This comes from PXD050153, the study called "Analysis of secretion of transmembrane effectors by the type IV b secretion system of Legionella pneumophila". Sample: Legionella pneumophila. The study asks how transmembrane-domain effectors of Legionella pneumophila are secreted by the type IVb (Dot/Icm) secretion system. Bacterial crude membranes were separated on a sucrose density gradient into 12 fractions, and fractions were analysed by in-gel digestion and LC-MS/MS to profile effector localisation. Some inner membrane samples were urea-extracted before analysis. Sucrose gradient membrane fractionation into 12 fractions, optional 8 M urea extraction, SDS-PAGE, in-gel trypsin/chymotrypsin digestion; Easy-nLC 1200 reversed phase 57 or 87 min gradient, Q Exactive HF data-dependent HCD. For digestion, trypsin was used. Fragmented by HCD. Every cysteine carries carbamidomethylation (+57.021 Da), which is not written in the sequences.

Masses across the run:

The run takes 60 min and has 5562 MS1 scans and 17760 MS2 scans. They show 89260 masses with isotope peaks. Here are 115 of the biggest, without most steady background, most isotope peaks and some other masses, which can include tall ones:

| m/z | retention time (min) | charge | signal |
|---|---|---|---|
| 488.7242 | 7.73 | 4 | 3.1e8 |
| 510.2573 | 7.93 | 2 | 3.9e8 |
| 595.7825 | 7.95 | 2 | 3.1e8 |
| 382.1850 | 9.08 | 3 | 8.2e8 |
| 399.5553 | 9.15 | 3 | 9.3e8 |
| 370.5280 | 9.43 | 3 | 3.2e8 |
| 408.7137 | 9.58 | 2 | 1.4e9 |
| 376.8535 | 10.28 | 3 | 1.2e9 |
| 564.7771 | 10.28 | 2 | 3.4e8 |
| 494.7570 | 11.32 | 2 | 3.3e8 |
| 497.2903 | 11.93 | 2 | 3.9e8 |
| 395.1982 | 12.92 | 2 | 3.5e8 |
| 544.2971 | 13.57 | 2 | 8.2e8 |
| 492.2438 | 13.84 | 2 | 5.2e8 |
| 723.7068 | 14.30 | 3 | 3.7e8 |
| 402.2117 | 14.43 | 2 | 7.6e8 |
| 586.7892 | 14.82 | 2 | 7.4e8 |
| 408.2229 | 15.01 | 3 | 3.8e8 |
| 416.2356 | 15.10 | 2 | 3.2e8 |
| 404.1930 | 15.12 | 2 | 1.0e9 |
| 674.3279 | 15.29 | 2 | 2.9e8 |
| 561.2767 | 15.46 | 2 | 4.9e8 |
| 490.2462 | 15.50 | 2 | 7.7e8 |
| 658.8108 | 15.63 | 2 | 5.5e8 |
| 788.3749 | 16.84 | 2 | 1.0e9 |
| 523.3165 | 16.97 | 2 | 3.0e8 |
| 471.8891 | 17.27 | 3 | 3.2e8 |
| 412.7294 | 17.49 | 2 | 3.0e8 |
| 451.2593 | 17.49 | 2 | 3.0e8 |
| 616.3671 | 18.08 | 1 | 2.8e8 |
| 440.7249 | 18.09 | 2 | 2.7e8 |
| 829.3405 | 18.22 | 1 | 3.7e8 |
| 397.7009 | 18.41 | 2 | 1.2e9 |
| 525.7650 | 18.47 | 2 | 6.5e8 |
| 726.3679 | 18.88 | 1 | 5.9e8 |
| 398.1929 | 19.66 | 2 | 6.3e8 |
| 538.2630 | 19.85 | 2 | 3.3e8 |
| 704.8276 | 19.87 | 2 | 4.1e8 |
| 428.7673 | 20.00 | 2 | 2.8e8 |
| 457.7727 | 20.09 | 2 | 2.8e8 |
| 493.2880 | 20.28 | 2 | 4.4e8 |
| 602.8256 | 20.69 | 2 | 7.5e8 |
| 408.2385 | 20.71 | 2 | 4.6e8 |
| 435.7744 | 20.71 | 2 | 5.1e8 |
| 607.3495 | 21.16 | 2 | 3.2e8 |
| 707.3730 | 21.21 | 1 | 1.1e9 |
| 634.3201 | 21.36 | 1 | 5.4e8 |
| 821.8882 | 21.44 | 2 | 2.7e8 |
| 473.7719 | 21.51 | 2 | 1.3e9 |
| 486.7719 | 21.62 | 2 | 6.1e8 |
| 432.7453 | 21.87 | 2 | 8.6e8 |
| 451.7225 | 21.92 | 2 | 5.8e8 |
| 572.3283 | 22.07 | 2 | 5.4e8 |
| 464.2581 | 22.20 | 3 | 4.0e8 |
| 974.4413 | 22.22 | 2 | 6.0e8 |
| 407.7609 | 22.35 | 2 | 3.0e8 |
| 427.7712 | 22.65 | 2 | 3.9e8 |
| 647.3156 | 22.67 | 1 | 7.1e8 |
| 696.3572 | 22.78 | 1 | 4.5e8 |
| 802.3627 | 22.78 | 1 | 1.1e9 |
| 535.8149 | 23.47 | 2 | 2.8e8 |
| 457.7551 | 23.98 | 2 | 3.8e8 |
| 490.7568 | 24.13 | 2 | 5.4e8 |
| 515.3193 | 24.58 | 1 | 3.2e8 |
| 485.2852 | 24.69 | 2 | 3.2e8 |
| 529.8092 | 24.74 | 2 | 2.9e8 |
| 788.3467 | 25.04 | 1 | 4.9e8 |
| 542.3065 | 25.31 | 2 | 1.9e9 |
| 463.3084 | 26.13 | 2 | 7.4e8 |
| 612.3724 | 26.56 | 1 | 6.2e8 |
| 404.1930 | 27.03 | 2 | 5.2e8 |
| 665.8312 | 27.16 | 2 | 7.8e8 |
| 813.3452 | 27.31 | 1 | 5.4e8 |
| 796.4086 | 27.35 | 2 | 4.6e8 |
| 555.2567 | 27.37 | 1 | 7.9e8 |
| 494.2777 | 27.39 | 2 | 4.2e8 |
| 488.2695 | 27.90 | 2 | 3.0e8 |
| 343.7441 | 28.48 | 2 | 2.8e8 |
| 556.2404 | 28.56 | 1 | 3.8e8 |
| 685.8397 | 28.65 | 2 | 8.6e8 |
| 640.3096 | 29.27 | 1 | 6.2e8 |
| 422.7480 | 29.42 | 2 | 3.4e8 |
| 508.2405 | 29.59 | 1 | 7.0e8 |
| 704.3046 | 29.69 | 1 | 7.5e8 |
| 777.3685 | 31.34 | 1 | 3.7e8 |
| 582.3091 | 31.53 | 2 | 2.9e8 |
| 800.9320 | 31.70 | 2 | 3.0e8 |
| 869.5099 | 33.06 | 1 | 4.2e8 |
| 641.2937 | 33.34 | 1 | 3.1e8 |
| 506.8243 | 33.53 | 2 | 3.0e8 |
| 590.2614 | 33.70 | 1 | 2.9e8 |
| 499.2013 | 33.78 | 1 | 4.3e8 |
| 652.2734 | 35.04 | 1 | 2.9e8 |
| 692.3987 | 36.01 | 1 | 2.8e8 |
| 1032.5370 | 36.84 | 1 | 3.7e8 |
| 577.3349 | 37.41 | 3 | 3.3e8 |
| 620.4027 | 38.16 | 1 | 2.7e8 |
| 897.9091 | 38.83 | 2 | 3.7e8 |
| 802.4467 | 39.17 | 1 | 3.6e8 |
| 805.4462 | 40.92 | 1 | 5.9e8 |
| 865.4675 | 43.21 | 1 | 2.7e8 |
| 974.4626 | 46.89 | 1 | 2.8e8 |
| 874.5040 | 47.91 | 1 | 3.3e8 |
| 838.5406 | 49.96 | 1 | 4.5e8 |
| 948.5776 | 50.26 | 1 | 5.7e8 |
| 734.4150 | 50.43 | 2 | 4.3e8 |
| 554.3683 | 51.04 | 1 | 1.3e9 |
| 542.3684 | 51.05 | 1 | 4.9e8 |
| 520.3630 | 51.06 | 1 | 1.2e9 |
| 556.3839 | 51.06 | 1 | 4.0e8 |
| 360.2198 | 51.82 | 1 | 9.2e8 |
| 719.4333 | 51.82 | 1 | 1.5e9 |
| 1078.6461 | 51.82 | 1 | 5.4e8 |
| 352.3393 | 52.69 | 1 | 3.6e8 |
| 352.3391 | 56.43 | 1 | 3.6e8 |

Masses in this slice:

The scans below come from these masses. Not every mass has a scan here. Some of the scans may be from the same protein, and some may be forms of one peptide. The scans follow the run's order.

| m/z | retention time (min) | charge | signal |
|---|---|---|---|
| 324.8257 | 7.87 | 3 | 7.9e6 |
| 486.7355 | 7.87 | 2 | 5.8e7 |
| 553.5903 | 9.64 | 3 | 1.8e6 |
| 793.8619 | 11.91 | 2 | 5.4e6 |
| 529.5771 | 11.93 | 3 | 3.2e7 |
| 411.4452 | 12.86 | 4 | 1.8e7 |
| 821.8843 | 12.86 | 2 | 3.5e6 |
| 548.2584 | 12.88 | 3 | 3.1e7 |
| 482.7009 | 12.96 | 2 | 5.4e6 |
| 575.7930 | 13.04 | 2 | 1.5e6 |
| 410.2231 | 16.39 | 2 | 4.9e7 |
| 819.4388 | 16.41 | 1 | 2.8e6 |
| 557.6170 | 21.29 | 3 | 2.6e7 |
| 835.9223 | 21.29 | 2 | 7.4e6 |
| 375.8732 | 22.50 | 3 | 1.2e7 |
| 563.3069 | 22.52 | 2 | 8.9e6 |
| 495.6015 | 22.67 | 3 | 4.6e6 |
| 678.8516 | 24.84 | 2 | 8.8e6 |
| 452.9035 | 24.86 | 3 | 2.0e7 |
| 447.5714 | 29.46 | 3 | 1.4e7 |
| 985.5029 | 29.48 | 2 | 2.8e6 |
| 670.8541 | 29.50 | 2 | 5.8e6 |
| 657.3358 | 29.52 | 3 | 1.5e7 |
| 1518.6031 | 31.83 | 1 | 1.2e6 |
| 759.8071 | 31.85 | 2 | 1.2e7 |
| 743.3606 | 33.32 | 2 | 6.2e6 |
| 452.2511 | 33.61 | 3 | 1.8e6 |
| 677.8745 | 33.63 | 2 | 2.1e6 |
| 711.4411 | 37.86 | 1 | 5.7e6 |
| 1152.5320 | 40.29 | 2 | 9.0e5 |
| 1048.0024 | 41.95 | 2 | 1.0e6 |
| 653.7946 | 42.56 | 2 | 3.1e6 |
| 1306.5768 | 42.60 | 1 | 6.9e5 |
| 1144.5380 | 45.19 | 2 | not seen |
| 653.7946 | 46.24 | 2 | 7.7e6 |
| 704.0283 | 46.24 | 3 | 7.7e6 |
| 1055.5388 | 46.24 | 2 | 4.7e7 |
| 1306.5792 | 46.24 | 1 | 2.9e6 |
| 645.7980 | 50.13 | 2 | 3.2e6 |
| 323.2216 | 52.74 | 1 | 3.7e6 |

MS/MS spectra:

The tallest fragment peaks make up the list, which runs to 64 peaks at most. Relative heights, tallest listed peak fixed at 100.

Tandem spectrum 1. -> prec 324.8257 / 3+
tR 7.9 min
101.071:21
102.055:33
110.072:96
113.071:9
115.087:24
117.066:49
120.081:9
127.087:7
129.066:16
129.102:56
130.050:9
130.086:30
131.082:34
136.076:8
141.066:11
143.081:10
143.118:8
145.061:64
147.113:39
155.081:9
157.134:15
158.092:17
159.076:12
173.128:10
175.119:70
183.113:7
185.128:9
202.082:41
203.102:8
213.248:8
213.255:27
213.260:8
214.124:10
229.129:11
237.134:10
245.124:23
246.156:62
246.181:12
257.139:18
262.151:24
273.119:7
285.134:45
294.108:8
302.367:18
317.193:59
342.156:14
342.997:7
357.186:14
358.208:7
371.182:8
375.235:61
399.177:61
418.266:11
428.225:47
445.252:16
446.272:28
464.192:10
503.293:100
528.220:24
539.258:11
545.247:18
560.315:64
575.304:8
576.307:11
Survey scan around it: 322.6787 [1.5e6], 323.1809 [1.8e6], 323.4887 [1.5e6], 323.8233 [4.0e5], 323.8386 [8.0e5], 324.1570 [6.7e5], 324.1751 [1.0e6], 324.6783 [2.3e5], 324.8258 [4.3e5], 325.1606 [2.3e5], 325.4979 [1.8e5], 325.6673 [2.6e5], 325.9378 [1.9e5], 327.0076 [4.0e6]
Best hit: HFGGEQAAR (confident)
Peak assignments:
* 175.119 = y1 +R
* 246.156 = y2 +A
* 317.193 = y3 +A
* 445.252 = y4 +Q
* 285.134 = b2 +HF
* 342.156 = b3 +G
* 399.177 = b4 +G
* 528.220 = b5 +E
* 158.092 = y1-NH3
* 229.129 = y2-NH3
* 428.225 = y4-NH3
* 257.139 = a2
* 371.182 = a4
* 101.071 = imm(Q)
* 102.055 = imm(E)
* 110.072 = imm(H)
* 120.081 = imm(F)

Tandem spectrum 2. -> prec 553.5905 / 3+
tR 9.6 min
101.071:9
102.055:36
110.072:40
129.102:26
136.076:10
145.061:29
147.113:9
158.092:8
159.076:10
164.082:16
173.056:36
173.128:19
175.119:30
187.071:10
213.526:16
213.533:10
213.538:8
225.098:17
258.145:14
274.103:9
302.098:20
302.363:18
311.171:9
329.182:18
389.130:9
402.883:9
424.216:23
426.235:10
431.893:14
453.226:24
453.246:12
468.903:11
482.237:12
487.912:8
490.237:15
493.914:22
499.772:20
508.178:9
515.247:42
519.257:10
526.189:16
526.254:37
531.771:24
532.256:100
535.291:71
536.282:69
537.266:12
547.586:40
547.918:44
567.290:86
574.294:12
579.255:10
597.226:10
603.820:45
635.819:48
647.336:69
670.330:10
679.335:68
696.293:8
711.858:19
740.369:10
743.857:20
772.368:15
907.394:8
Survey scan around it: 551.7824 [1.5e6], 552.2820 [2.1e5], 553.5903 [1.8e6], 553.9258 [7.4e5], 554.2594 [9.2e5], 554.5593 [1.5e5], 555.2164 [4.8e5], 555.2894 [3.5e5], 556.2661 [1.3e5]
Best hit: DGESHAVIRDEM[Oxidation]QR (confident)
Peak assignments:
* 175.119 = y1 +R
* 579.255 = y4 +EM[Oxidation]Q
* 482.237 = y7++ +IRD
* 531.771 = y8++ +V
* 567.290 = y9++ +A
* 635.819 = y10++ +H
* 679.335 = y11++ +S
* 453.226 = y11+++
* 743.857 = y12++ +E
* 772.368 = y13++ +G
* 515.247 = y13+++
* 173.056 = b2 +DG
* 302.098 = b3 +E
* 389.130 = b4 +S
* 526.189 = b5 +H
* 597.226 = b6 +A
* 696.293 = b7 +V
* 158.092 = y1-NH3
* 499.772 = y8-CH4SO++
* 535.291 = y9-CH4SO++
* 603.820 = y10-CH4SO++
* 647.336 = y11-CH4SO++
* 670.330 = y11-H2O++
* 711.858 = y12-CH4SO++
* 740.369 = y13-CH4SO++
* 508.178 = b5-H2O
* 145.061 = a2
* 274.103 = a3
* 532.256 = p-CH4SO+++
* 547.586 = p-H2O+++
* 547.918 = p-NH3+++
* 101.071 = imm(Q)
* 102.055 = imm(E)
* 110.072 = imm(H)

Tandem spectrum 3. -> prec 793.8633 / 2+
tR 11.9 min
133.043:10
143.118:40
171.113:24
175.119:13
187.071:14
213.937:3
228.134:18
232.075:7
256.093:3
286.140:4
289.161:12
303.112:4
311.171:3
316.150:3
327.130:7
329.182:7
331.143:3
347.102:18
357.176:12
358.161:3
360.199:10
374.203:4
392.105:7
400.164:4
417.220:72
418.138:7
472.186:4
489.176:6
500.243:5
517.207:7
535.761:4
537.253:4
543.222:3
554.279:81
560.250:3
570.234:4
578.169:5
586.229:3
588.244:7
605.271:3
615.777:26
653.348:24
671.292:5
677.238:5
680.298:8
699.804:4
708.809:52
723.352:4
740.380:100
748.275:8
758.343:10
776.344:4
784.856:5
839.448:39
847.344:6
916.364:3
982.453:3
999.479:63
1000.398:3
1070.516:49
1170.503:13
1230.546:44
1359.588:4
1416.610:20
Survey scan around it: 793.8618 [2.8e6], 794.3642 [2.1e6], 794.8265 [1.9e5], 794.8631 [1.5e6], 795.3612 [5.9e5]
Best hit: AVGECACVSVHGANR (confident)
Peak assignments:
* 175.119 = y1 +R
* 289.161 = y2 +N
* 360.199 = y3 +A
* 417.220 = y4 +G
* 554.279 = y5 +H
* 653.348 = y6 +V
* 740.380 = y7 +S
* 839.448 = y8 +V
* 999.479 = y9 +C
* 500.243 = y9++
* 1070.516 = y10 +A
* 535.761 = y10++
* 1230.546 = y11 +C
* 615.777 = y11++
* 1359.588 = y12 +E
* 680.298 = y12++
* 1416.610 = y13 +G
* 708.809 = y13++
* 758.343 = y14++ +V
* 171.113 = b2 +AV
* 228.134 = b3 +G
* 357.176 = b4 +E
* 517.207 = b5 +C
* 588.244 = b6 +A
* 748.275 = b7 +C
* 847.344 = b8 +V
* 1170.503 = b11 +SVH
* 537.253 = y5-NH3
* 723.352 = y7-NH3
* 982.453 = y9-NH3
* 671.292 = y12-H2O++
* 699.804 = y13-H2O++
* 570.234 = b6-H2O
* 916.364 = b9-H2O
* 143.118 = a2
* 329.182 = a4
* 560.250 = a6
* 784.856 = p-H2O++
* 187.071 = internal GE
* 232.075 = internal CA
* 286.140 = internal VGE
* 331.143 = internal ACV
* 347.102 = internal GEC
* 392.105 = internal CAC
* 418.138 = internal GECA
* 133.043 = imm(C(cam))

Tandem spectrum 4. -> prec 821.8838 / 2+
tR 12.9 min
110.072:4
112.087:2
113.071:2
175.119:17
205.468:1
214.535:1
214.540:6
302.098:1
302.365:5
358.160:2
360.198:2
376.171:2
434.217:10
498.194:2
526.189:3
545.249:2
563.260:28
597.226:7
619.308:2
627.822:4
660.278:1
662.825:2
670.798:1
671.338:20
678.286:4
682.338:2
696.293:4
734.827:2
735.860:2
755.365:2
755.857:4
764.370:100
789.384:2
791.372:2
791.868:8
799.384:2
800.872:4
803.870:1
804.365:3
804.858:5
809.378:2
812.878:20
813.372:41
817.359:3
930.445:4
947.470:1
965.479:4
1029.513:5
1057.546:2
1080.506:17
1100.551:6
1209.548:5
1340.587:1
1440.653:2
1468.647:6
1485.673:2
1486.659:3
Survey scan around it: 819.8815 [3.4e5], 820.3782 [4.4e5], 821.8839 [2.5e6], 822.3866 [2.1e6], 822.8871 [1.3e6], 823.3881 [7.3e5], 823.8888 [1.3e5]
Relative to scan 2, this peptide measures about 16.00 Da lighter. Recurring here: that scan's b3, b5, b6, b7 and y1. Shifted by that mass, divided by the ion's charge: that scan's y4 to 563.260, y10++ to 627.822, y11++ to 671.338, y12++ to 735.860, y13++ to 764.370.
Best hit: DGESHAVIRDEMQR (confident)
Peak assignments:
* 175.119 = y1 +R
* 434.217 = y3 +MQ
* 563.260 = y4 +E
* 678.286 = y5 +D
* 947.470 = y7 +IR
* 627.822 = y10++ +HAV
* 671.338 = y11++ +S
* 735.860 = y12++ +E
* 764.370 = y13++ +G
* 302.098 = b3 +DGE
* 526.189 = b5 +SH
* 597.226 = b6 +A
* 696.293 = b7 +V
* 809.378 = b8 +I
* 965.479 = b9 +R
* 1080.506 = b10 +D
* 1209.548 = b11 +E
* 1340.587 = b12 +M
* 670.798 = b12++
* 1468.647 = b13 +Q
* 734.827 = b13++
* 545.249 = y4-H2O
* 660.278 = y5-H2O
* 817.359 = y6-NH3
* 930.445 = y7-NH3
* 1029.513 = y8-NH3
* 1100.551 = y9-NH3
* 619.308 = y10-NH3++
* 662.825 = y11-NH3++
* 755.365 = y13-H2O++
* 755.857 = y13-NH3++
* 791.372 = b8-H2O
* 498.194 = a5
* 1440.653 = a13
* 812.878 = p-H2O++
* 813.372 = p-NH3++
* 110.072 = imm(H)
* 112.087 = imm(R-NH3)

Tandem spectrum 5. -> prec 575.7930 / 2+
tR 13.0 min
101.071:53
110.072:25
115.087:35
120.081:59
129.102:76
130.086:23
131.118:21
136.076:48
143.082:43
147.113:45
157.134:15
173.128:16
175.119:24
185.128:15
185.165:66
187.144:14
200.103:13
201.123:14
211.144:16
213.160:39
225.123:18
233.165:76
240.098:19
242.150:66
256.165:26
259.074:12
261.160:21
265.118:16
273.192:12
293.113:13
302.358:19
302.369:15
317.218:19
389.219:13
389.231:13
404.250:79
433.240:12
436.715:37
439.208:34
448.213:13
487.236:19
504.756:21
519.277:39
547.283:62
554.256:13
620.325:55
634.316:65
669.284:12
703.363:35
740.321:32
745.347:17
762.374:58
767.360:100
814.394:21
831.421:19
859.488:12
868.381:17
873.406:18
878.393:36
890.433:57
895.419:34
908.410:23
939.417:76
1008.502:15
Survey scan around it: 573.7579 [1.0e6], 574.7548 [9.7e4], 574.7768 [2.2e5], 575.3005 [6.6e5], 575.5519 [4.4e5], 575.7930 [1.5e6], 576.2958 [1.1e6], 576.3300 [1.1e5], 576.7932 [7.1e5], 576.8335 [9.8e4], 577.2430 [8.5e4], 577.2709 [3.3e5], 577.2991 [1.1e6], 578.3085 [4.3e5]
Best hit: AALQM[Oxidation]TN[Deamidated]SGLK (confident)
Peak assignments:
* 147.113 = y1 +K
* 317.218 = y3 +GL
* 404.250 = y4 +S
* 519.277 = y5 +N[Deamidated]
* 620.325 = y6 +T
* 767.360 = y7 +M[Oxidation]
* 895.419 = y8 +Q
* 448.213 = y8++
* 1008.502 = y9 +L
* 504.756 = y9++
* 143.082 = b2 +AA
* 256.165 = b3 +L
* 129.102 = y1-H2O
* 130.086 = y1-NH3
* 703.363 = y7-CH4SO
* 831.421 = y8-CH4SO
* 878.393 = y8-NH3
* 439.208 = y8-H2O++
* 115.087 = a2
* 101.071 = imm(Q)

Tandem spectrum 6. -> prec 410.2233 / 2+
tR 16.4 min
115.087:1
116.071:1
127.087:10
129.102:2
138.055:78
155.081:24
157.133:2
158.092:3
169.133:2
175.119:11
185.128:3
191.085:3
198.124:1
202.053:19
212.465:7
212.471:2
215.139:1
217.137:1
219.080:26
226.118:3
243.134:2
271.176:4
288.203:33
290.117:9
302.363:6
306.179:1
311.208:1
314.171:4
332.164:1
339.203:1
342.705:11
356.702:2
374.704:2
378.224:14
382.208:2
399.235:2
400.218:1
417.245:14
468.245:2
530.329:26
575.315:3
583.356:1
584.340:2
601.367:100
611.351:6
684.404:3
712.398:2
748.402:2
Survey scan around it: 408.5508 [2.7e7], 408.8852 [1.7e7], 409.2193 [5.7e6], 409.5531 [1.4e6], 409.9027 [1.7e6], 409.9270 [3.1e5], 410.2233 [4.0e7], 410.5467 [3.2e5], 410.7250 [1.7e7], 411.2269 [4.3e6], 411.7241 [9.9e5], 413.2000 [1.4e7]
Best hit: AM[Oxidation]ALEIR (confident)
Peak assignments:
* 175.119 = y1 +R
* 288.203 = y2 +I
* 417.245 = y3 +E
* 530.329 = y4 +L
* 601.367 = y5 +A
* 748.402 = y6 +M[Oxidation]
* 374.704 = y6++
* 219.080 = b2 +AM[Oxidation]
* 290.117 = b3 +A
* 158.092 = y1-NH3
* 271.176 = y2-NH3
* 399.235 = y3-H2O
* 400.218 = y3-NH3
* 583.356 = y5-H2O
* 584.340 = y5-NH3
* 684.404 = y6-CH4SO
* 342.705 = y6-CH4SO++
* 155.081 = b2-CH4SO
* 226.118 = b3-CH4SO
* 339.203 = b4-CH4SO
* 468.245 = b5-CH4SO
* 191.085 = a2
* 378.224 = p-CH4SO++
* 157.133 = internal AL-CO
* 185.128 = internal AL
* 215.139 = internal LE-CO
* 243.134 = internal LE
* 314.171 = internal ALE
* 332.164 = internal M[Oxidation]AL

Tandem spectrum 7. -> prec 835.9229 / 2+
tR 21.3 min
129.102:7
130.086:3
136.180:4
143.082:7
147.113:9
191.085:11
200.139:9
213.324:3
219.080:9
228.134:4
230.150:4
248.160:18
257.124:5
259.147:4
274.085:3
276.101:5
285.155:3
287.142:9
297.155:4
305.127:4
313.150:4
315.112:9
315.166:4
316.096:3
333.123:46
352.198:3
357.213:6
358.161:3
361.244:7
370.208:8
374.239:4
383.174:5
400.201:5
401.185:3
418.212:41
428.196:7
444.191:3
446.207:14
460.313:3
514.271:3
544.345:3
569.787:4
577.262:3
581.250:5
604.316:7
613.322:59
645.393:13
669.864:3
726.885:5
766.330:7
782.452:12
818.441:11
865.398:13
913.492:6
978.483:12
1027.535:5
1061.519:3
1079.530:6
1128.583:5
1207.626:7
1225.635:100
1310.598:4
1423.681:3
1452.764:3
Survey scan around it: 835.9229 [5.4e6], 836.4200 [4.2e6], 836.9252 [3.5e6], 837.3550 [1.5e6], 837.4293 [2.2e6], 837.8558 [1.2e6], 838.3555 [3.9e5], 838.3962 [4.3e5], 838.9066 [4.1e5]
Best hit: SMGGIPTNMHGQVITK (confident)
Peak assignments:
* 147.113 = y1 +K
* 248.160 = y2 +T
* 361.244 = y3 +I
* 460.313 = y4 +V
* 645.393 = y6 +GQ
* 782.452 = y7 +H
* 913.492 = y8 +M
* 1027.535 = y9 +N
* 514.271 = y9++
* 1128.583 = y10 +T
* 1225.635 = y11 +P
* 613.322 = y11++
* 669.864 = y12++ +I
* 1452.764 = y14 +GG
* 726.885 = y14++
* 219.080 = b2 +SM
* 276.101 = b3 +G
* 333.123 = b4 +G
* 446.207 = b5 +I
* 1310.598 = b13
* 1423.681 = b14 +I
* 129.102 = y1-H2O
* 130.086 = y1-NH3
* 230.150 = y2-H2O
* 1207.626 = y11-H2O
* 604.316 = y11-H2O++
* 315.112 = b4-H2O
* 428.196 = b5-H2O
* 191.085 = a2
* 305.127 = a4
* 418.212 = a5
* 200.139 = internal QV-CO
* 228.134 = internal QV
* 285.155 = internal GQV
* 313.150 = internal PTN
* 444.191 = internal PTNM
* 581.250 = internal PTNMH

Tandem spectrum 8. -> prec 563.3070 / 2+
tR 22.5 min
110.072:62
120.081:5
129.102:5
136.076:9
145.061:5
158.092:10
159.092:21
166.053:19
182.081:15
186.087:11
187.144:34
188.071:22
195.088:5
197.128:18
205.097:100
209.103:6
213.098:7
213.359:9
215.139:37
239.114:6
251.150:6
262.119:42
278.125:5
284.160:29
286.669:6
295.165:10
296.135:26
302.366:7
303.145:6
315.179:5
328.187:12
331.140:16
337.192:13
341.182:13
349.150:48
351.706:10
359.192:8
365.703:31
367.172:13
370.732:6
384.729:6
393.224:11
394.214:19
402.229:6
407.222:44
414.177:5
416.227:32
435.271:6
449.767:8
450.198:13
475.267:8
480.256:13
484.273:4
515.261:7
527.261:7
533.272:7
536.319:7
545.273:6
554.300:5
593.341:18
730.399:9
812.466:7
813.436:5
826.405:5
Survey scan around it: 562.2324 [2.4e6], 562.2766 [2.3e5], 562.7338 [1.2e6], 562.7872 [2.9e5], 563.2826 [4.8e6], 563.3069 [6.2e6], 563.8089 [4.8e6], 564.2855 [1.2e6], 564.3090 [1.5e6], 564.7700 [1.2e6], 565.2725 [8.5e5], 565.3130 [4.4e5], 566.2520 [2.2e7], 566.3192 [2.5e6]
Best hit: TGHALLHTLY (confident)
Peak assignments:
* 182.081 = y1 +Y
* 295.165 = y2 +L
* 533.272 = y4 +HT
* 484.273 = y8++
* 296.135 = b3 +TGH
* 367.172 = b4 +A
* 480.256 = b5 +L
* 593.341 = b6 +L
* 730.399 = b7 +H
* 365.703 = b7++
* 416.227 = b8++ +T
* 515.261 = y4-H2O
* 812.466 = y7-H2O
* 475.267 = y8-H2O++
* 278.125 = b3-H2O
* 813.436 = b8-H2O
* 407.222 = b8-H2O++
* 554.300 = p-H2O++
* 435.271 = internal HALL
* 110.072 = imm(H)
* 136.076 = imm(Y)

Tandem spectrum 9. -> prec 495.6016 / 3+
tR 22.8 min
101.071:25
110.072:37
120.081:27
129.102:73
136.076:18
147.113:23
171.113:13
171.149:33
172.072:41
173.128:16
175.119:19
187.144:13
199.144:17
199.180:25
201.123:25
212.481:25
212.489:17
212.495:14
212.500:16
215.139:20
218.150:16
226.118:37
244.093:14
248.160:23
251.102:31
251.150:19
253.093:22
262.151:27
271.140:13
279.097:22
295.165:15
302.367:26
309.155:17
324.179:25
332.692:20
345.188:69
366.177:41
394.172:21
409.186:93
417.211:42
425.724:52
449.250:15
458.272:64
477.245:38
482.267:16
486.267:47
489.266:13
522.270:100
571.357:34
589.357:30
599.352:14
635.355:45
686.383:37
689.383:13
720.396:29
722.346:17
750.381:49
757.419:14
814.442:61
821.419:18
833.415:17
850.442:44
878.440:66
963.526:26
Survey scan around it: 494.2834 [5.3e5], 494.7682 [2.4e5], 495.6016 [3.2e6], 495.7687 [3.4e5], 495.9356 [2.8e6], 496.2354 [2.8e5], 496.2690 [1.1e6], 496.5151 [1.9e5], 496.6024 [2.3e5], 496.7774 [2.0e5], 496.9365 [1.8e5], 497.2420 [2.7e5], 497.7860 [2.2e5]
Best hit: KLDHLGADLIM[Oxidation]SR (confident)
Peak assignments:
* 175.119 = y1 +R
* 262.151 = y2 +S
* 409.186 = y3 +M[Oxidation]
* 522.270 = y4 +I
* 635.355 = y5 +L
* 750.381 = y6 +D
* 821.419 = y7 +A
* 878.440 = y8 +G
* 332.692 = b6++
* 850.442 = b8 +AD
* 425.724 = b8++
* 963.526 = b9 +L
* 482.267 = b9++
* 345.188 = y3-CH4SO
* 458.272 = y4-CH4SO
* 571.357 = y5-CH4SO
* 686.383 = y6-CH4SO
* 757.419 = y7-CH4SO
* 814.442 = y8-CH4SO
* 477.245 = b4-NH3
* 324.179 = b6-NH3++
* 833.415 = b8-NH3
* 417.211 = b8-NH3++
* 244.093 = internal GAD
* 366.177 = internal LDH
* 110.072 = imm(H)

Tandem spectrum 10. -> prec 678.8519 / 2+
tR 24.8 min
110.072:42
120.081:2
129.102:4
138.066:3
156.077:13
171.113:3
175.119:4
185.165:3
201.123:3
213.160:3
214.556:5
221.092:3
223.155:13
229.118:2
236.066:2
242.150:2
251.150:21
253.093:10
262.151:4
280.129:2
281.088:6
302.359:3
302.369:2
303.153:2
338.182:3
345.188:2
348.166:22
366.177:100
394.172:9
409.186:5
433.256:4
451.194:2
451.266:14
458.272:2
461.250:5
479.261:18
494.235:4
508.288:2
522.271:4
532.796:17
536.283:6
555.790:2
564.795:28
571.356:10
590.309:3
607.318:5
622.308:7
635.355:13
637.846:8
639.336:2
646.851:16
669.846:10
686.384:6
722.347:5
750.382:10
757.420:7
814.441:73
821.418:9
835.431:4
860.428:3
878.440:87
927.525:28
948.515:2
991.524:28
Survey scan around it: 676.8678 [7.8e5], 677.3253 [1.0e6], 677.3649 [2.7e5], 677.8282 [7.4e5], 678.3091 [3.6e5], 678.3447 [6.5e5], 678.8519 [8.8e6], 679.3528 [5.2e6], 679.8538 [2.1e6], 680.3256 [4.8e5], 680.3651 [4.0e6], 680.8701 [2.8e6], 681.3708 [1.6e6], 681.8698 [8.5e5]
Compared with scan 9, the neutral mass is about 128.09 Da lighter. Recurring here: scan 9's y1, y2, y3, y4, y5, y6, y7 and y8. Moved by the same mass: that scan's b8 to 722.347 (b7 here), b9 to 835.431 (b8 here).
Best hit: LDHLGADLIM[Oxidation]SR (confident)
Peak assignments:
* 175.119 = y1 +R
* 262.151 = y2 +S
* 409.186 = y3 +M[Oxidation]
* 522.271 = y4 +I
* 635.355 = y5 +L
* 750.382 = y6 +D
* 821.418 = y7 +A
* 878.440 = y8 +G
* 991.524 = y9 +L
* 564.795 = y10++ +H
* 622.308 = y11++ +D
* 229.118 = b2 +LD
* 366.177 = b3 +H
* 479.261 = b4 +L
* 536.283 = b5 +G
* 607.318 = b6 +A
* 722.347 = b7 +D
* 835.431 = b8 +L
* 948.515 = b9 +I
* 345.188 = y3-CH4SO
* 458.272 = y4-CH4SO
* 571.356 = y5-CH4SO
* 686.384 = y6-CH4SO
* 757.420 = y7-CH4SO
* 814.441 = y8-CH4SO
* 860.428 = y8-H2O
* 927.525 = y9-CH4SO
* 532.796 = y10-CH4SO++
* 555.790 = y10-H2O++
* 590.309 = y11-CH4SO++
* 348.166 = b3-H2O
* 461.250 = b4-H2O
* 201.123 = a2
* 338.182 = a3
* 451.266 = a4
* 508.288 = a5
* 646.851 = p-CH4SO++
* 669.846 = p-H2O++
* 171.113 = internal LG
* 223.155 = internal HL-CO
* 242.150 = internal LGA
* 251.150 = internal HL
* 253.093 = internal DH
* 110.072 = imm(H)

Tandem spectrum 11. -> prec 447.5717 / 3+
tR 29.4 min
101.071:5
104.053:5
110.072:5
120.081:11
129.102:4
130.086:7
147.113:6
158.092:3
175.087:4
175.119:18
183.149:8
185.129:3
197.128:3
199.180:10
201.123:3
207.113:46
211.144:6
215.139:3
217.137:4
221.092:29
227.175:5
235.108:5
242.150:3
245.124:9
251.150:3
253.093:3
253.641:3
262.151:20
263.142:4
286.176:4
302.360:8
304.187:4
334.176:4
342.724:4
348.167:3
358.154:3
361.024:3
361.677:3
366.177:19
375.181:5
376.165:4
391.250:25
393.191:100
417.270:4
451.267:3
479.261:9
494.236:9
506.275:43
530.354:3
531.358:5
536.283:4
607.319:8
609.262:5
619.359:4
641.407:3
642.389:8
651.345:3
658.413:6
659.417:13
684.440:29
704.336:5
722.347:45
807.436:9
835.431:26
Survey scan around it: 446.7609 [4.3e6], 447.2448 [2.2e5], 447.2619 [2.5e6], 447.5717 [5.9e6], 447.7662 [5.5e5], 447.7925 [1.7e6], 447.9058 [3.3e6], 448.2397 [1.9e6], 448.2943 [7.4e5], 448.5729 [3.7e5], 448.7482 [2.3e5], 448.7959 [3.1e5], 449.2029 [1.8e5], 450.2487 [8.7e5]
Relative to scan 10, this peptide measures about 16.00 Da lighter. Recurring here: that scan's b3, b4, b5, b6, b7, b8, y1 and y2. Moved by the same mass: that scan's y3 to 393.191, y4 to 506.275, y5 to 619.359.
Best hit: LDHLGADLIMSR (confident)
Peak assignments:
* 175.119 = y1 +R
* 262.151 = y2 +S
* 393.191 = y3 +M
* 506.275 = y4 +I
* 253.641 = y4++
* 619.359 = y5 +L
* 366.177 = b3 +LDH
* 479.261 = b4 +L
* 536.283 = b5 +G
* 607.319 = b6 +A
* 722.347 = b7 +D
* 361.677 = b7++
* 835.431 = b8 +L
* 158.092 = y1-NH3
* 245.124 = y2-NH3
* 375.181 = y3-H2O
* 376.165 = y3-NH3
* 348.167 = b3-H2O
* 704.336 = b7-H2O
* 201.123 = a2
* 451.267 = a4
* 807.436 = a8
* 199.180 = internal LI-CO
* 227.175 = internal LI
* 242.150 = internal LGA
* 251.150 = internal HL
* 253.093 = internal DH
* 104.053 = imm(M)
* 110.072 = imm(H)

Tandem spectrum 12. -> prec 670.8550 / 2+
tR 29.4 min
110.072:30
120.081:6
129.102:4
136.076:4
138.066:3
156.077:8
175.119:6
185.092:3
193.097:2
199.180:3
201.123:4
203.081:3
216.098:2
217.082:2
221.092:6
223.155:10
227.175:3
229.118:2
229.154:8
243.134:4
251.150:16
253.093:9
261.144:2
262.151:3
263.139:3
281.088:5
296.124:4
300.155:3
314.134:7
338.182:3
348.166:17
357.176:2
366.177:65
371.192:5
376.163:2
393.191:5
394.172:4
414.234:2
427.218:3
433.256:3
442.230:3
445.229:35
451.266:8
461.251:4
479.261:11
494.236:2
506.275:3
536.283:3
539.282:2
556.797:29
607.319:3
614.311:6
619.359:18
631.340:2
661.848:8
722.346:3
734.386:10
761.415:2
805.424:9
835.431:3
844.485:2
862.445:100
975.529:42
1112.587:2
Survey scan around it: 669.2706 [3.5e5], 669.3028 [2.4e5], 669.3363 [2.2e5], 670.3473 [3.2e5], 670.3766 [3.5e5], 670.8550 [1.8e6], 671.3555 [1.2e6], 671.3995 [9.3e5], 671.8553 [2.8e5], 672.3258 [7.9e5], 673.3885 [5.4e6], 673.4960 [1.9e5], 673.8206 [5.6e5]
Same neutral mass as scan 11, at another charge and at about the same time. Recurring here: that scan's b6, b7, b8, y1, y2, y3, y4 and y5.
Best hit: LDHLGADLIMSR (confident)
Peak assignments:
* 175.119 = y1 +R
* 262.151 = y2 +S
* 393.191 = y3 +M
* 506.275 = y4 +I
* 619.359 = y5 +L
* 734.386 = y6 +D
* 805.424 = y7 +A
* 862.445 = y8 +G
* 975.529 = y9 +L
* 1112.587 = y10 +H
* 556.797 = y10++
* 614.311 = y11++ +D
* 229.118 = b2 +LD
* 366.177 = b3 +H
* 479.261 = b4 +L
* 536.283 = b5 +G
* 607.319 = b6 +A
* 722.346 = b7 +D
* 835.431 = b8 +L
* 376.163 = y3-NH3
* 348.166 = b3-H2O
* 461.251 = b4-H2O
* 201.123 = a2
* 338.182 = a3
* 451.266 = a4
* 661.848 = p-H2O++
* 199.180 = internal LI-CO
* 223.155 = internal HL-CO
* 227.175 = internal LI
* 251.150 = internal HL
* 253.093 = internal DH
* 300.155 = internal ADL
* 357.176 = internal LGAD
* 110.072 = imm(H)

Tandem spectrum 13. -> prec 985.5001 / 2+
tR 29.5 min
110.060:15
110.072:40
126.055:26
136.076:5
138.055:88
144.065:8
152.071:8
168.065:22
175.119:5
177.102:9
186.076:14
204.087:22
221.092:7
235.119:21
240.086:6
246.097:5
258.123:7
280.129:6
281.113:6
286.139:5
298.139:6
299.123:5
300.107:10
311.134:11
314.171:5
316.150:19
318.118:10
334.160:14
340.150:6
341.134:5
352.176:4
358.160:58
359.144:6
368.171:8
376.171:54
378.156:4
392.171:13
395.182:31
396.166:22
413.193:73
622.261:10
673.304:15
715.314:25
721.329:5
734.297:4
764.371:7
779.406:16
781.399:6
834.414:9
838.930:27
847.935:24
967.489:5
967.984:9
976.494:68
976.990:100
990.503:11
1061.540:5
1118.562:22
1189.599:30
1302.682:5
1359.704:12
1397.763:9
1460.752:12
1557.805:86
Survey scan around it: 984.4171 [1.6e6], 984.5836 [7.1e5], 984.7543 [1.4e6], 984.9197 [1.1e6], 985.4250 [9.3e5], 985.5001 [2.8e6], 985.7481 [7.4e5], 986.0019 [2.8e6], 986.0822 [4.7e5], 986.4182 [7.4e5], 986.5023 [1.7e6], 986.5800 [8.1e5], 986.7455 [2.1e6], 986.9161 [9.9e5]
Best hit: QFHPTGIAGAGVLVTEGCR (confident)
Peak assignments:
* 175.119 = y1 +R
* 392.171 = y3 +GC
* 622.261 = y5 +TE
* 721.329 = y6 +V
* 834.414 = y7 +L
* 990.503 = y9 +GV
* 1061.540 = y10 +A
* 1118.562 = y11 +G
* 1189.599 = y12 +A
* 1302.682 = y13 +I
* 1359.704 = y14 +G
* 1460.752 = y15 +T
* 1557.805 = y16 +P
* 779.406 = y16++
* 847.935 = y17++ +H
* 413.193 = b3 +QFH
* 781.399 = b7
* 838.930 = y17-H2O++
* 258.123 = b2-H2O
* 395.182 = b3-H2O
* 396.166 = b3-NH3
* 764.371 = b7-NH3
* 976.494 = p-H2O++
* 976.990 = p-NH3++
* 235.119 = internal HP
* 110.072 = imm(H)

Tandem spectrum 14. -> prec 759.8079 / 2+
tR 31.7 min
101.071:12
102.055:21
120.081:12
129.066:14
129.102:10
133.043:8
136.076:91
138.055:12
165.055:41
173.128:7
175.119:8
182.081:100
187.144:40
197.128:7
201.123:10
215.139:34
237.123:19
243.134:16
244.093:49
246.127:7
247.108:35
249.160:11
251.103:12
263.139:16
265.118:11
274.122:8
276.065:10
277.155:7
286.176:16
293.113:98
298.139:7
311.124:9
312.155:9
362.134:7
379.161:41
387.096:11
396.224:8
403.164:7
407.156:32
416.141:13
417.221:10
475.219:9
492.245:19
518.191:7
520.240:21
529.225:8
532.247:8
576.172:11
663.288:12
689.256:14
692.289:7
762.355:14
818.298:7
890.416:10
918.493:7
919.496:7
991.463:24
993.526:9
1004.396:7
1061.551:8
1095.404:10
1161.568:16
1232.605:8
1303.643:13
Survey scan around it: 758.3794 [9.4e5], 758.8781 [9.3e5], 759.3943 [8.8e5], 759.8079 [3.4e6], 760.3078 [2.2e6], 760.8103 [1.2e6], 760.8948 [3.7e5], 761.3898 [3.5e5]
Best hit: GADYIGDQDCIEY (confident)
Peak assignments:
* 182.081 = y1 +Y
* 311.124 = y2 +E
* 129.066 = b2 +GA
* 244.093 = b3 +D
* 407.156 = b4 +Y
* 520.240 = b5 +I
* 692.289 = b7 +GD
* 1095.404 = b10 +QDC
* 293.113 = y2-H2O
* 101.071 = a2
* 379.161 = a4
* 492.245 = a5
* 403.164 = internal CIE
* 416.141 = internal GDQD
* 518.191 = internal DCIE
* 102.055 = imm(E)
* 133.043 = imm(C(cam))
* 136.076 = imm(Y)

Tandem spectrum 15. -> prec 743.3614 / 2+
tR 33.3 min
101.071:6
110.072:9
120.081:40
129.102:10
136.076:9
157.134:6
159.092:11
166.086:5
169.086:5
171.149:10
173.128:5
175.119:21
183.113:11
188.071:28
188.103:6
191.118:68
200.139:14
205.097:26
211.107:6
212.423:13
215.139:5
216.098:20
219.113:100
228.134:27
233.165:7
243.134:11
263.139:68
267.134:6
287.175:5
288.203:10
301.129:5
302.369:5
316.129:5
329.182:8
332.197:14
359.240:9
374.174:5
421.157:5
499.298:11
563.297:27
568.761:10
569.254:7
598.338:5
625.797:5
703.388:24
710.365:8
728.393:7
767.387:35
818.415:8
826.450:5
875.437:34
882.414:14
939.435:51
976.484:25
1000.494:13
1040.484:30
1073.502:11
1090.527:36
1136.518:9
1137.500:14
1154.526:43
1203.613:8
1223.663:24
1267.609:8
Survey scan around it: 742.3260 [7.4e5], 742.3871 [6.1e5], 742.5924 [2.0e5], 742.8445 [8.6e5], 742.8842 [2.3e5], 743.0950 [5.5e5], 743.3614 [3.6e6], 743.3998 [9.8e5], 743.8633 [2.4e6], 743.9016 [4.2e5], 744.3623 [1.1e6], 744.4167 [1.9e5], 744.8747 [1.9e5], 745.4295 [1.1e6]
Best hit: AFINTGDGFGM[Oxidation]ALR (confident)
Peak assignments:
* 175.119 = y1 +R
* 288.203 = y2 +L
* 359.240 = y3 +A
* 563.297 = y5 +GM[Oxidation]
* 710.365 = y6 +F
* 767.387 = y7 +G
* 882.414 = y8 +D
* 939.435 = y9 +G
* 1040.484 = y10 +T
* 1154.526 = y11 +N
* 1267.609 = y12 +I
* 219.113 = b2 +AF
* 332.197 = b3 +I
* 499.298 = y5-CH4SO
* 703.388 = y7-CH4SO
* 818.415 = y8-CH4SO
* 875.437 = y9-CH4SO
* 976.484 = y10-CH4SO
* 1090.527 = y11-CH4SO
* 1136.518 = y11-H2O
* 1137.500 = y11-NH3
* 568.761 = y11-H2O++
* 569.254 = y11-NH3++
* 1203.613 = y12-CH4SO
* 625.797 = y12-NH3++
* 191.118 = a2
* 188.103 = internal NT-CO
* 200.139 = internal IN-CO
* 205.097 = internal GF
* 216.098 = internal NT
* 228.134 = internal IN
* 329.182 = internal INT
* 120.081 = imm(F)

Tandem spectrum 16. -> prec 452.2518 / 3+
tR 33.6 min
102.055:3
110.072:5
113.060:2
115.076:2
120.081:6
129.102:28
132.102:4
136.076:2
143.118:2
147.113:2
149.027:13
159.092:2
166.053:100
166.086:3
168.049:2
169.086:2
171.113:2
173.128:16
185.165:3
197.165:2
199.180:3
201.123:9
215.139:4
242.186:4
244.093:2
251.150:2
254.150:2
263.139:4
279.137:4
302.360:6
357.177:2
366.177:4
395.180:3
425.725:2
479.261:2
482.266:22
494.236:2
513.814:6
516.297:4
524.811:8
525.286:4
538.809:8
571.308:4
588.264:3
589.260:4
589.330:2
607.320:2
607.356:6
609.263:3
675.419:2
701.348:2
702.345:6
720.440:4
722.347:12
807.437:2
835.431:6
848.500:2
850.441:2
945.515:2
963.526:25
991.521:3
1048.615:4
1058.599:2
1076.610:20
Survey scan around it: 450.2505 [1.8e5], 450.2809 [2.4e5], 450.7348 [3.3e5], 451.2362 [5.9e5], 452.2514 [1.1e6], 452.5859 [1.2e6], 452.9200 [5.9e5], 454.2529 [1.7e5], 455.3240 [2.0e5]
Best hit: LKLDHLGADLIM[Oxidation] (confident)
Peak assignments:
* 166.053 = y1 +M[Oxidation]
* 279.137 = y2 +I
* 242.186 = b2 +LK
* 607.356 = b5 +LDH
* 720.440 = b6 +L
* 848.500 = b8 +GA
* 963.526 = b9 +D
* 482.266 = b9++
* 1076.610 = b10 +L
* 538.809 = b10++
* 102.055 = y1-CH4SO
* 215.139 = y2-CH4SO
* 571.308 = y6-CH4SO
* 945.515 = b9-H2O
* 1058.599 = b10-H2O
* 1048.615 = a10
* 143.118 = internal LG-CO
* 171.113 = internal LG
* 244.093 = internal GAD
* 251.150 = internal HL
* 357.177 = internal LGAD
* 366.177 = internal LDH
* 479.261 = internal LDHL
* 110.072 = imm(H)

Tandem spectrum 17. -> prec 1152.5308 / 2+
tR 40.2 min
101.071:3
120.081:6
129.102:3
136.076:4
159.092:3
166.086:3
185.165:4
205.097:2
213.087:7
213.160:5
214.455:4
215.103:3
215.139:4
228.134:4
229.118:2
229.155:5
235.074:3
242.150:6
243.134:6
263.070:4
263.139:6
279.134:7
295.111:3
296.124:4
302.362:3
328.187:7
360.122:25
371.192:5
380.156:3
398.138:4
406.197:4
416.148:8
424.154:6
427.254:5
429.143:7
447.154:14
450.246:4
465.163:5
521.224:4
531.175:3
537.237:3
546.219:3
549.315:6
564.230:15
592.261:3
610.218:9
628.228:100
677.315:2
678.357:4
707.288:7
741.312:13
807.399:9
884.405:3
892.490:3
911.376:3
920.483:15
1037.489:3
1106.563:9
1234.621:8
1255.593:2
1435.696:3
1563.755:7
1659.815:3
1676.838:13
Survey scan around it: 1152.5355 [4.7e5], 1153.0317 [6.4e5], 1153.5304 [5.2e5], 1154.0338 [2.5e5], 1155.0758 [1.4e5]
Best hit: AAGIHVEELWQSNQLPDM[Oxidation]SY (confident)
Peak assignments:
* 416.148 = y3 +M[Oxidation]SY
* 531.175 = y4 +D
* 628.228 = y5 +P
* 741.312 = y6 +L
* 450.246 = b5
* 549.315 = b6 +V
* 678.357 = b7 +E
* 807.399 = b8 +E
* 920.483 = b9 +L
* 1106.563 = b10 +W
* 1234.621 = b11 +Q
* 1435.696 = b13 +SN
* 1563.755 = b14 +Q
* 1676.838 = b15 +L
* 398.138 = y3-H2O
* 564.230 = y5-CH4SO
* 610.218 = y5-H2O
* 677.315 = y6-CH4SO
* 1659.815 = b15-NH3
* 892.490 = a9
* 213.087 = internal PD
* 215.139 = internal EL-CO
* 229.118 = internal VE
* 235.074 = internal M[Oxidation]S
* 242.150 = internal QL
* 243.134 = internal EL
* 263.070 = internal DM[Oxidation]
* 360.122 = internal PDM[Oxidation]
* 447.154 = internal PDM[Oxidation]S
* 101.071 = imm(Q)
* 136.076 = imm(Y)
* 159.092 = imm(W)

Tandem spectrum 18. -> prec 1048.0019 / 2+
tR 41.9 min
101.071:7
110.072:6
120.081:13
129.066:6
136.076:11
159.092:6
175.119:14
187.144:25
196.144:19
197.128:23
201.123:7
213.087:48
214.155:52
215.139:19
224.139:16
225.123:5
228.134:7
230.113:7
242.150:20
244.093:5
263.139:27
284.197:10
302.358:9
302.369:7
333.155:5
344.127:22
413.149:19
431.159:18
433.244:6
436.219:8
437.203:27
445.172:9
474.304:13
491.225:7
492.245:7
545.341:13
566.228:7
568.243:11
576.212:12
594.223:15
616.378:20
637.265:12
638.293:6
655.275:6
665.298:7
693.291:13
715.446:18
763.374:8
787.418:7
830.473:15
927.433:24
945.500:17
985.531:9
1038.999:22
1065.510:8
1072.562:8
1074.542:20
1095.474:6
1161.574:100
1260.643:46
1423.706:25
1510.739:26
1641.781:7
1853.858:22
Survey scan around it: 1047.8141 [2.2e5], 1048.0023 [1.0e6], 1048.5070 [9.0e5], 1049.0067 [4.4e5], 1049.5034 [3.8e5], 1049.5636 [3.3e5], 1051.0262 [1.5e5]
Best hit: QLPDMSYVSEDDVAASLVR (confident)
Peak assignments:
* 175.119 = y1 +R
* 474.304 = y4 +SLV
* 545.341 = y5 +A
* 616.378 = y6 +A
* 715.446 = y7 +V
* 830.473 = y8 +D
* 945.500 = y9 +D
* 1074.542 = y10 +E
* 1161.574 = y11 +S
* 1260.643 = y12 +V
* 1423.706 = y13 +Y
* 1510.739 = y14 +S
* 1641.781 = y15 +M
* 1853.858 = y17 +PD
* 927.433 = y17++
* 242.150 = b2 +QL
* 224.139 = b2-H2O
* 225.123 = b2-NH3
* 436.219 = b4-H2O
* 437.203 = b4-NH3
* 568.243 = b5-NH3
* 655.275 = b6-NH3
* 101.071 = a1
* 214.155 = a2
* 1038.999 = p-H2O++
* 201.123 = internal SL
* 213.087 = internal PD
* 230.113 = internal AAS
* 263.139 = internal YV
* 344.127 = internal PDM
* 431.159 = internal PDMS
* 594.223 = internal PDMSY
* 693.291 = internal PDMSYV
* 136.076 = imm(Y)

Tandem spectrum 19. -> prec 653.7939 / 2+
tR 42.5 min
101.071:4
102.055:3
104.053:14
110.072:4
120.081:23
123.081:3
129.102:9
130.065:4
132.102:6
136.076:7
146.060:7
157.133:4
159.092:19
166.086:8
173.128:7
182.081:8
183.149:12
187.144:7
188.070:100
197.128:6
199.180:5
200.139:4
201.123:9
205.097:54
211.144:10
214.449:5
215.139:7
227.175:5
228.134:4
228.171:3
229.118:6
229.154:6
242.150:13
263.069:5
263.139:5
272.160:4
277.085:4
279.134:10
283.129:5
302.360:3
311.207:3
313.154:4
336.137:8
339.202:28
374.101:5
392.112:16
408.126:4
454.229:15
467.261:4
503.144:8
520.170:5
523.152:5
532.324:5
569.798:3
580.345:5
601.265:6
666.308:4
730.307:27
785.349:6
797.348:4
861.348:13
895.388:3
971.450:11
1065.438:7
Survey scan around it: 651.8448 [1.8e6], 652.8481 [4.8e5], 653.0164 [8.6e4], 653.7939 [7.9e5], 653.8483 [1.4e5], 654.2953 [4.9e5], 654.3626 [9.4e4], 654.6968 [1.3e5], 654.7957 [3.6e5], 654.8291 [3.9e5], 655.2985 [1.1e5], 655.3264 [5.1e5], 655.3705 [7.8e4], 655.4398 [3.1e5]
Best hit: AGIPLQDM[Oxidation]EMW (confident)
Peak assignments:
* 205.097 = y1 +W
* 336.137 = y2 +M
* 1065.438 = y8
* 242.150 = b3 +AGI
* 339.202 = b4 +P
* 580.345 = b6 +LQ
* 971.450 = b9 +DM[Oxidation]E
* 101.071 = a2
* 311.207 = a4
* 374.101 = internal DM[Oxidation]E-H2O
* 392.112 = internal DM[Oxidation]E
* 408.126 = internal M[Oxidation]EM
* 454.229 = internal PLQD
* 520.170 = internal QDM[Oxidation]E
* 523.152 = internal DM[Oxidation]EM
* 601.265 = internal PLQDM[Oxidation]
* 730.307 = internal PLQDM[Oxidation]E
* 102.055 = imm(E)
* 104.053 = imm(M)
* 159.092 = imm(W)

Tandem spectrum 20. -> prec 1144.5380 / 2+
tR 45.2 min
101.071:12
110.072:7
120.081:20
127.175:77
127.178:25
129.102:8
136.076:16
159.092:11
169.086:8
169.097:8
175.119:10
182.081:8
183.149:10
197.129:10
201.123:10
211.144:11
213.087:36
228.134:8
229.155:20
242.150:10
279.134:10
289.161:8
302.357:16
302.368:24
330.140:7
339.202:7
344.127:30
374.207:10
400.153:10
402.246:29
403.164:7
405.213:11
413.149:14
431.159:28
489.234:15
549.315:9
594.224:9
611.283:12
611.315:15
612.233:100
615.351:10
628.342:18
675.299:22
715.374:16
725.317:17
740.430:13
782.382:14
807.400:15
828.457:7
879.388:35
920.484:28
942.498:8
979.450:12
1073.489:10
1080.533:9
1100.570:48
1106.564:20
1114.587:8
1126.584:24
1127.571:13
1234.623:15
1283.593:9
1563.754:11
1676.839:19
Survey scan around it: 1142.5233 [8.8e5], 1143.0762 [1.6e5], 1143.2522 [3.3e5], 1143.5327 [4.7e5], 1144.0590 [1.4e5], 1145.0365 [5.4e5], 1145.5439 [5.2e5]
Relative to scan 17, this peptide measures about 15.99 Da lighter. Shared peaks include that scan's b6, b8, b9, b10, b11, b14 and b15. Moved by the same mass: that scan's y3 to 400.153, y5 to 612.233, y6 to 725.317.
Best hit: AAGIHVEELWQSNQLPDMSY (confident)
Peak assignments:
* 182.081 = y1 +Y
* 400.153 = y3 +MS
* 612.233 = y5 +PD
* 725.317 = y6 +L
* 1073.489 = y18++
* 549.315 = b6
* 807.400 = b8 +EE
* 920.484 = b9 +L
* 1106.564 = b10 +W
* 1234.623 = b11 +Q
* 1563.754 = b14 +SNQ
* 782.382 = b14++
* 1676.839 = b15 +L
* 594.224 = y5-H2O
* 979.450 = y16-H2O++
* 242.150 = internal AGI
* 330.140 = internal QSN
* 339.202 = internal QLP
* 344.127 = internal PDM
* 431.159 = internal PDMS
* 101.071 = imm(Q)
* 110.072 = imm(H)
* 136.076 = imm(Y)
* 159.092 = imm(W)

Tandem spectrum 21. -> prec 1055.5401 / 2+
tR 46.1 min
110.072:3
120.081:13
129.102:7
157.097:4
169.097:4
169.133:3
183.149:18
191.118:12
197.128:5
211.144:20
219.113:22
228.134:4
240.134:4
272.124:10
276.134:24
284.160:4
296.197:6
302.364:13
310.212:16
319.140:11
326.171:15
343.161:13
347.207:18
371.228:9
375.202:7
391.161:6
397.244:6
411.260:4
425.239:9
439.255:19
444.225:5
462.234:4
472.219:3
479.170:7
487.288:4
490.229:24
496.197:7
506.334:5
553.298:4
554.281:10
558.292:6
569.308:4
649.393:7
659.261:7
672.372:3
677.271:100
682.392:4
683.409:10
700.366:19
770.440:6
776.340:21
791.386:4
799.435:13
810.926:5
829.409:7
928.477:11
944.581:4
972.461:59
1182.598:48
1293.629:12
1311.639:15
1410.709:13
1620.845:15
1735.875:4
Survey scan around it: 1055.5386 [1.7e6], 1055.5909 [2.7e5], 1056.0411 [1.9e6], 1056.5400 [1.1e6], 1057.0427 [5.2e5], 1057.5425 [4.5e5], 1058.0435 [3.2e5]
Best hit: FAGVDPIVEPIPVVPTCHY (confident)
Peak assignments:
* 319.140 = y2 +HY
* 479.170 = y3 +C
* 677.271 = y5 +PT
* 776.340 = y6 +V
* 972.461 = y8 +PV
* 1182.598 = y10 +PI
* 1311.639 = y11 +E
* 1410.709 = y12 +V
* 1620.845 = y14 +PI
* 810.926 = y14++
* 1735.875 = y15 +D
* 219.113 = b2 +FA
* 276.134 = b3 +G
* 375.202 = b4 +V
* 490.229 = b5 +D
* 700.366 = b7 +PI
* 799.435 = b8 +V
* 928.477 = b9 +E
* 659.261 = y5-H2O
* 1293.629 = y11-H2O
* 472.219 = b5-H2O
* 191.118 = a2
* 347.207 = a4
* 462.234 = a5
* 672.372 = a7
* 129.102 = internal GV-CO
* 157.097 = internal GV
* 169.133 = internal PV-CO
* 183.149 = internal PI-CO
* 197.128 = internal PV
* 211.144 = internal PI
* 228.134 = internal AGV
* 272.124 = internal GVD
* 296.197 = internal PVV
* 310.212 = internal PIV
* 326.171 = internal DPI
* 343.161 = internal AGVD
* 397.244 = internal VVPT
* 425.239 = internal VDPI
* 439.255 = internal PIVE
* 496.197 = internal PTCH
* 506.334 = internal PIPVV
* 649.393 = internal PIVEPI
* 110.072 = imm(H)
* 120.081 = imm(F)

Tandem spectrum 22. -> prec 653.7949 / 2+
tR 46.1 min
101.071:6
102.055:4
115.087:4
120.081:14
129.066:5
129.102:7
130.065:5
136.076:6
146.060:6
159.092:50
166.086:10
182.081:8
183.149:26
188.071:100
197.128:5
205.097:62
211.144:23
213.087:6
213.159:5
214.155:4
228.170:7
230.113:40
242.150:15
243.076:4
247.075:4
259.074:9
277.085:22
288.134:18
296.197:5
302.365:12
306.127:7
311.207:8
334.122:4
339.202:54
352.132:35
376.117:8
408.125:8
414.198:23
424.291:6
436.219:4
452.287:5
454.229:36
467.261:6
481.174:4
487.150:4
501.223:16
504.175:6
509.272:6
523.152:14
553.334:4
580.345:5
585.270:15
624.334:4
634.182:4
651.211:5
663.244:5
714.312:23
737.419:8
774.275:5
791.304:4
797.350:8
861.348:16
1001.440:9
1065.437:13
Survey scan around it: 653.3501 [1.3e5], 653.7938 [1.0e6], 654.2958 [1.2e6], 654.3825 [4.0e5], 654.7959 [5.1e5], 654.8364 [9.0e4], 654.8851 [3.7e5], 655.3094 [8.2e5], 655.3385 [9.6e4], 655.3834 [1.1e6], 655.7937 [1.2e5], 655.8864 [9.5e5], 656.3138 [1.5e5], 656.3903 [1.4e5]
The same precursor as scan 19, but 4 min later. A modification may sit on another residue here, which would move the fragments between the two sites. Recurring here: that scan's b3, b4, b6, y1 and y8.
Best hit: AGIPLQDMEM[Oxidation]W (confident)
Peak assignments:
* 205.097 = y1 +W
* 352.132 = y2 +M[Oxidation]
* 481.174 = y3 +E
* 1065.437 = y8
* 129.066 = b2 +AG
* 242.150 = b3 +I
* 339.202 = b4 +P
* 452.287 = b5 +L
* 580.345 = b6 +Q
* 288.134 = y2-CH4SO
* 334.122 = y2-H2O
* 663.244 = y5-CH4SO
* 791.304 = y6-CH4SO
* 1001.440 = y8-CH4SO
* 101.071 = a2
* 214.155 = a3
* 311.207 = a4
* 424.291 = a5
* 376.117 = internal DME
* 408.125 = internal MEM[Oxidation]
* 454.229 = internal PLQD
* 504.175 = internal QDME
* 523.152 = internal DMEM[Oxidation]
* 585.270 = internal PLQDM
* 714.312 = internal PLQDME
* 102.055 = imm(E)
* 159.092 = imm(W)

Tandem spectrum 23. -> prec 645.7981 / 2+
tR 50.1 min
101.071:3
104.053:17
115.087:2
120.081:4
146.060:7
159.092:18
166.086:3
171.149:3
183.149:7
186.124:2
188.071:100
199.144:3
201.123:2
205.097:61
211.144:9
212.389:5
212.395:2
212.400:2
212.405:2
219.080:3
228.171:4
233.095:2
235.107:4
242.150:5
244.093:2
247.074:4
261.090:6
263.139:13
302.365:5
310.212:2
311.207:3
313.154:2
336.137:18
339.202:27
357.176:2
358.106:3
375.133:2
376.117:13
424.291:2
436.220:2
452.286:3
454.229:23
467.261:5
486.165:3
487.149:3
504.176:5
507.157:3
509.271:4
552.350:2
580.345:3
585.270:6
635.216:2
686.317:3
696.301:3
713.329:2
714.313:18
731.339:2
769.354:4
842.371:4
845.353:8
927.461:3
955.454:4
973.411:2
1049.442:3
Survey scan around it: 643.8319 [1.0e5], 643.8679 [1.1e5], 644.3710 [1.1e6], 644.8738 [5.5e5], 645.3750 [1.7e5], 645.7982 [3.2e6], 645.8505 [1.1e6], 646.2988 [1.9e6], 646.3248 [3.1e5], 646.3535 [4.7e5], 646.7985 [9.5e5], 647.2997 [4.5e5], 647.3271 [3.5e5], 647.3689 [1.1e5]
Against scan 19, this peptide measures about 15.99 Da lighter. Shared peaks include that scan's b3, b4, b6, y1 and y2. Moved by the same mass: scan 19's b9 to 955.454, y8 to 1049.442.
Best hit: AGIPLQDMEMW (confident)
Peak assignments:
* 205.097 = y1 +W
* 336.137 = y2 +M
* 1049.442 = y8
* 242.150 = b3 +AGI
* 339.202 = b4 +P
* 452.286 = b5 +L
* 580.345 = b6 +Q
* 955.454 = b9 +DME
* 101.071 = a2
* 311.207 = a4
* 424.291 = a5
* 552.350 = a6
* 927.461 = a9
* 357.176 = internal LQD
* 358.106 = internal DME-H2O
* 375.133 = internal QDM
* 376.117 = internal DME
* 454.229 = internal PLQD
* 504.176 = internal QDME
* 507.157 = internal DMEM
* 585.270 = internal PLQDM
* 714.313 = internal PLQDME
* 104.053 = imm(M)
* 159.092 = imm(W)

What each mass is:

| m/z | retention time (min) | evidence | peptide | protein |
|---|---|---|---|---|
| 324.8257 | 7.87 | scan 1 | HFGGEQAAR | sdhA |
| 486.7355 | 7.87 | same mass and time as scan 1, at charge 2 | HFGGEQAAR | sdhA |
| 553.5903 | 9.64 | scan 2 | DGESHAVIRDEM[Oxidation]QR | sdhA |
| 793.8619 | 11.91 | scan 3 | AVGECACVSVHGANR | sdhA |
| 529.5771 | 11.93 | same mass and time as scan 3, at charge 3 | AVGECACVSVHGANR | sdhA |
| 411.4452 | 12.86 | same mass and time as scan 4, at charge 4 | DGESHAVIRDEMQR | sdhA |
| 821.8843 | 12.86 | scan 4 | DGESHAVIRDEMQR | sdhA |
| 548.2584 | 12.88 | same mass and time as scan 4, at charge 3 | DGESHAVIRDEMQR | sdhA |
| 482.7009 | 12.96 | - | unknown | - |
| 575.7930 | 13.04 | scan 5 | AALQM[Oxidation]TN[Deamidated]SGLK | sdhA |
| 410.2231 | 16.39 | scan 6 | AM[Oxidation]ALEIR | sdhA |
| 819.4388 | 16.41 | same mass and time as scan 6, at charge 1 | AM[Oxidation]ALEIR | sdhA |
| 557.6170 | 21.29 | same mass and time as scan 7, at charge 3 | SMGGIPTNMHGQVITK | sdhA |
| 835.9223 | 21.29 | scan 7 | SMGGIPTNMHGQVITK | sdhA |
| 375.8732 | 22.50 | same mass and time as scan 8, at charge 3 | TGHALLHTLY | sdhA |
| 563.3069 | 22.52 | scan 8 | TGHALLHTLY | sdhA |
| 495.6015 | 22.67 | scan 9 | KLDHLGADLIM[Oxidation]SR | sdhA |
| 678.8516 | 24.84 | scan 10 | LDHLGADLIM[Oxidation]SR | sdhA |
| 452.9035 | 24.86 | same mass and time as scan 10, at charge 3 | LDHLGADLIM[Oxidation]SR | sdhA |
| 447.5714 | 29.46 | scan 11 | LDHLGADLIMSR | sdhA |
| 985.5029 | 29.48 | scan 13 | QFHPTGIAGAGVLVTEGCR | sdhA |
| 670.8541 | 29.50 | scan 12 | LDHLGADLIMSR | sdhA |
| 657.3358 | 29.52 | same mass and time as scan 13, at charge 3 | QFHPTGIAGAGVLVTEGCR | sdhA |
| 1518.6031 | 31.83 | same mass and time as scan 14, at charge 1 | GADYIGDQDCIEY | sdhA |
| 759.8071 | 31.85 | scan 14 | GADYIGDQDCIEY | sdhA |
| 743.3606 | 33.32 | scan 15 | AFINTGDGFGM[Oxidation]ALR | sdhA |
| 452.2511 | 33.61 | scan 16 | LKLDHLGADLIM[Oxidation] | sdhA |
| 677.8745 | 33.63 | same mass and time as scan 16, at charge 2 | LKLDHLGADLIM[Oxidation] | sdhA |
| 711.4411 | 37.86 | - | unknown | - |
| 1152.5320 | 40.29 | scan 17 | AAGIHVEELWQSNQLPDM[Oxidation]SY | sdhA |
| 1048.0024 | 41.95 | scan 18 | QLPDMSYVSEDDVAASLVR | sdhA |
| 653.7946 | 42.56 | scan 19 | AGIPLQDM[Oxidation]EMW | sdhA |
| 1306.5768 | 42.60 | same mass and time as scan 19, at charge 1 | AGIPLQDM[Oxidation]EMW | sdhA |
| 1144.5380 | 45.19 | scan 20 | AAGIHVEELWQSNQLPDMSY | sdhA |
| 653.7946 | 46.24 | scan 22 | AGIPLQDMEM[Oxidation]W | sdhA |
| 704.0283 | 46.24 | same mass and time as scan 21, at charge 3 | FAGVDPIVEPIPVVPTCHY | sdhA |
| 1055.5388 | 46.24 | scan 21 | FAGVDPIVEPIPVVPTCHY | sdhA |
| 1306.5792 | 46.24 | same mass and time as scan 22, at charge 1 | AGIPLQDMEM[Oxidation]W | sdhA |
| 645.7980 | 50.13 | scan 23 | AGIPLQDMEMW | sdhA |
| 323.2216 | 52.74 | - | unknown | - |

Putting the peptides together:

- Scans 1, 2, 3, 4, 5, 6, 7, 8, 9, 10, 11, 12, 13, 14, 15, 16, 17, 18, 19, 20, 21, 22 and 23: 17 peptides of Succinate dehydrogenase flavoprotein subunit (sdhA, Q5ZY43). These scans cover residues 22-32, 75-87, 125-133, 141-150, 215-258, 292-298, 313-326, 337-371, 384-398, 413-444 and 453-466 of its 589 residues.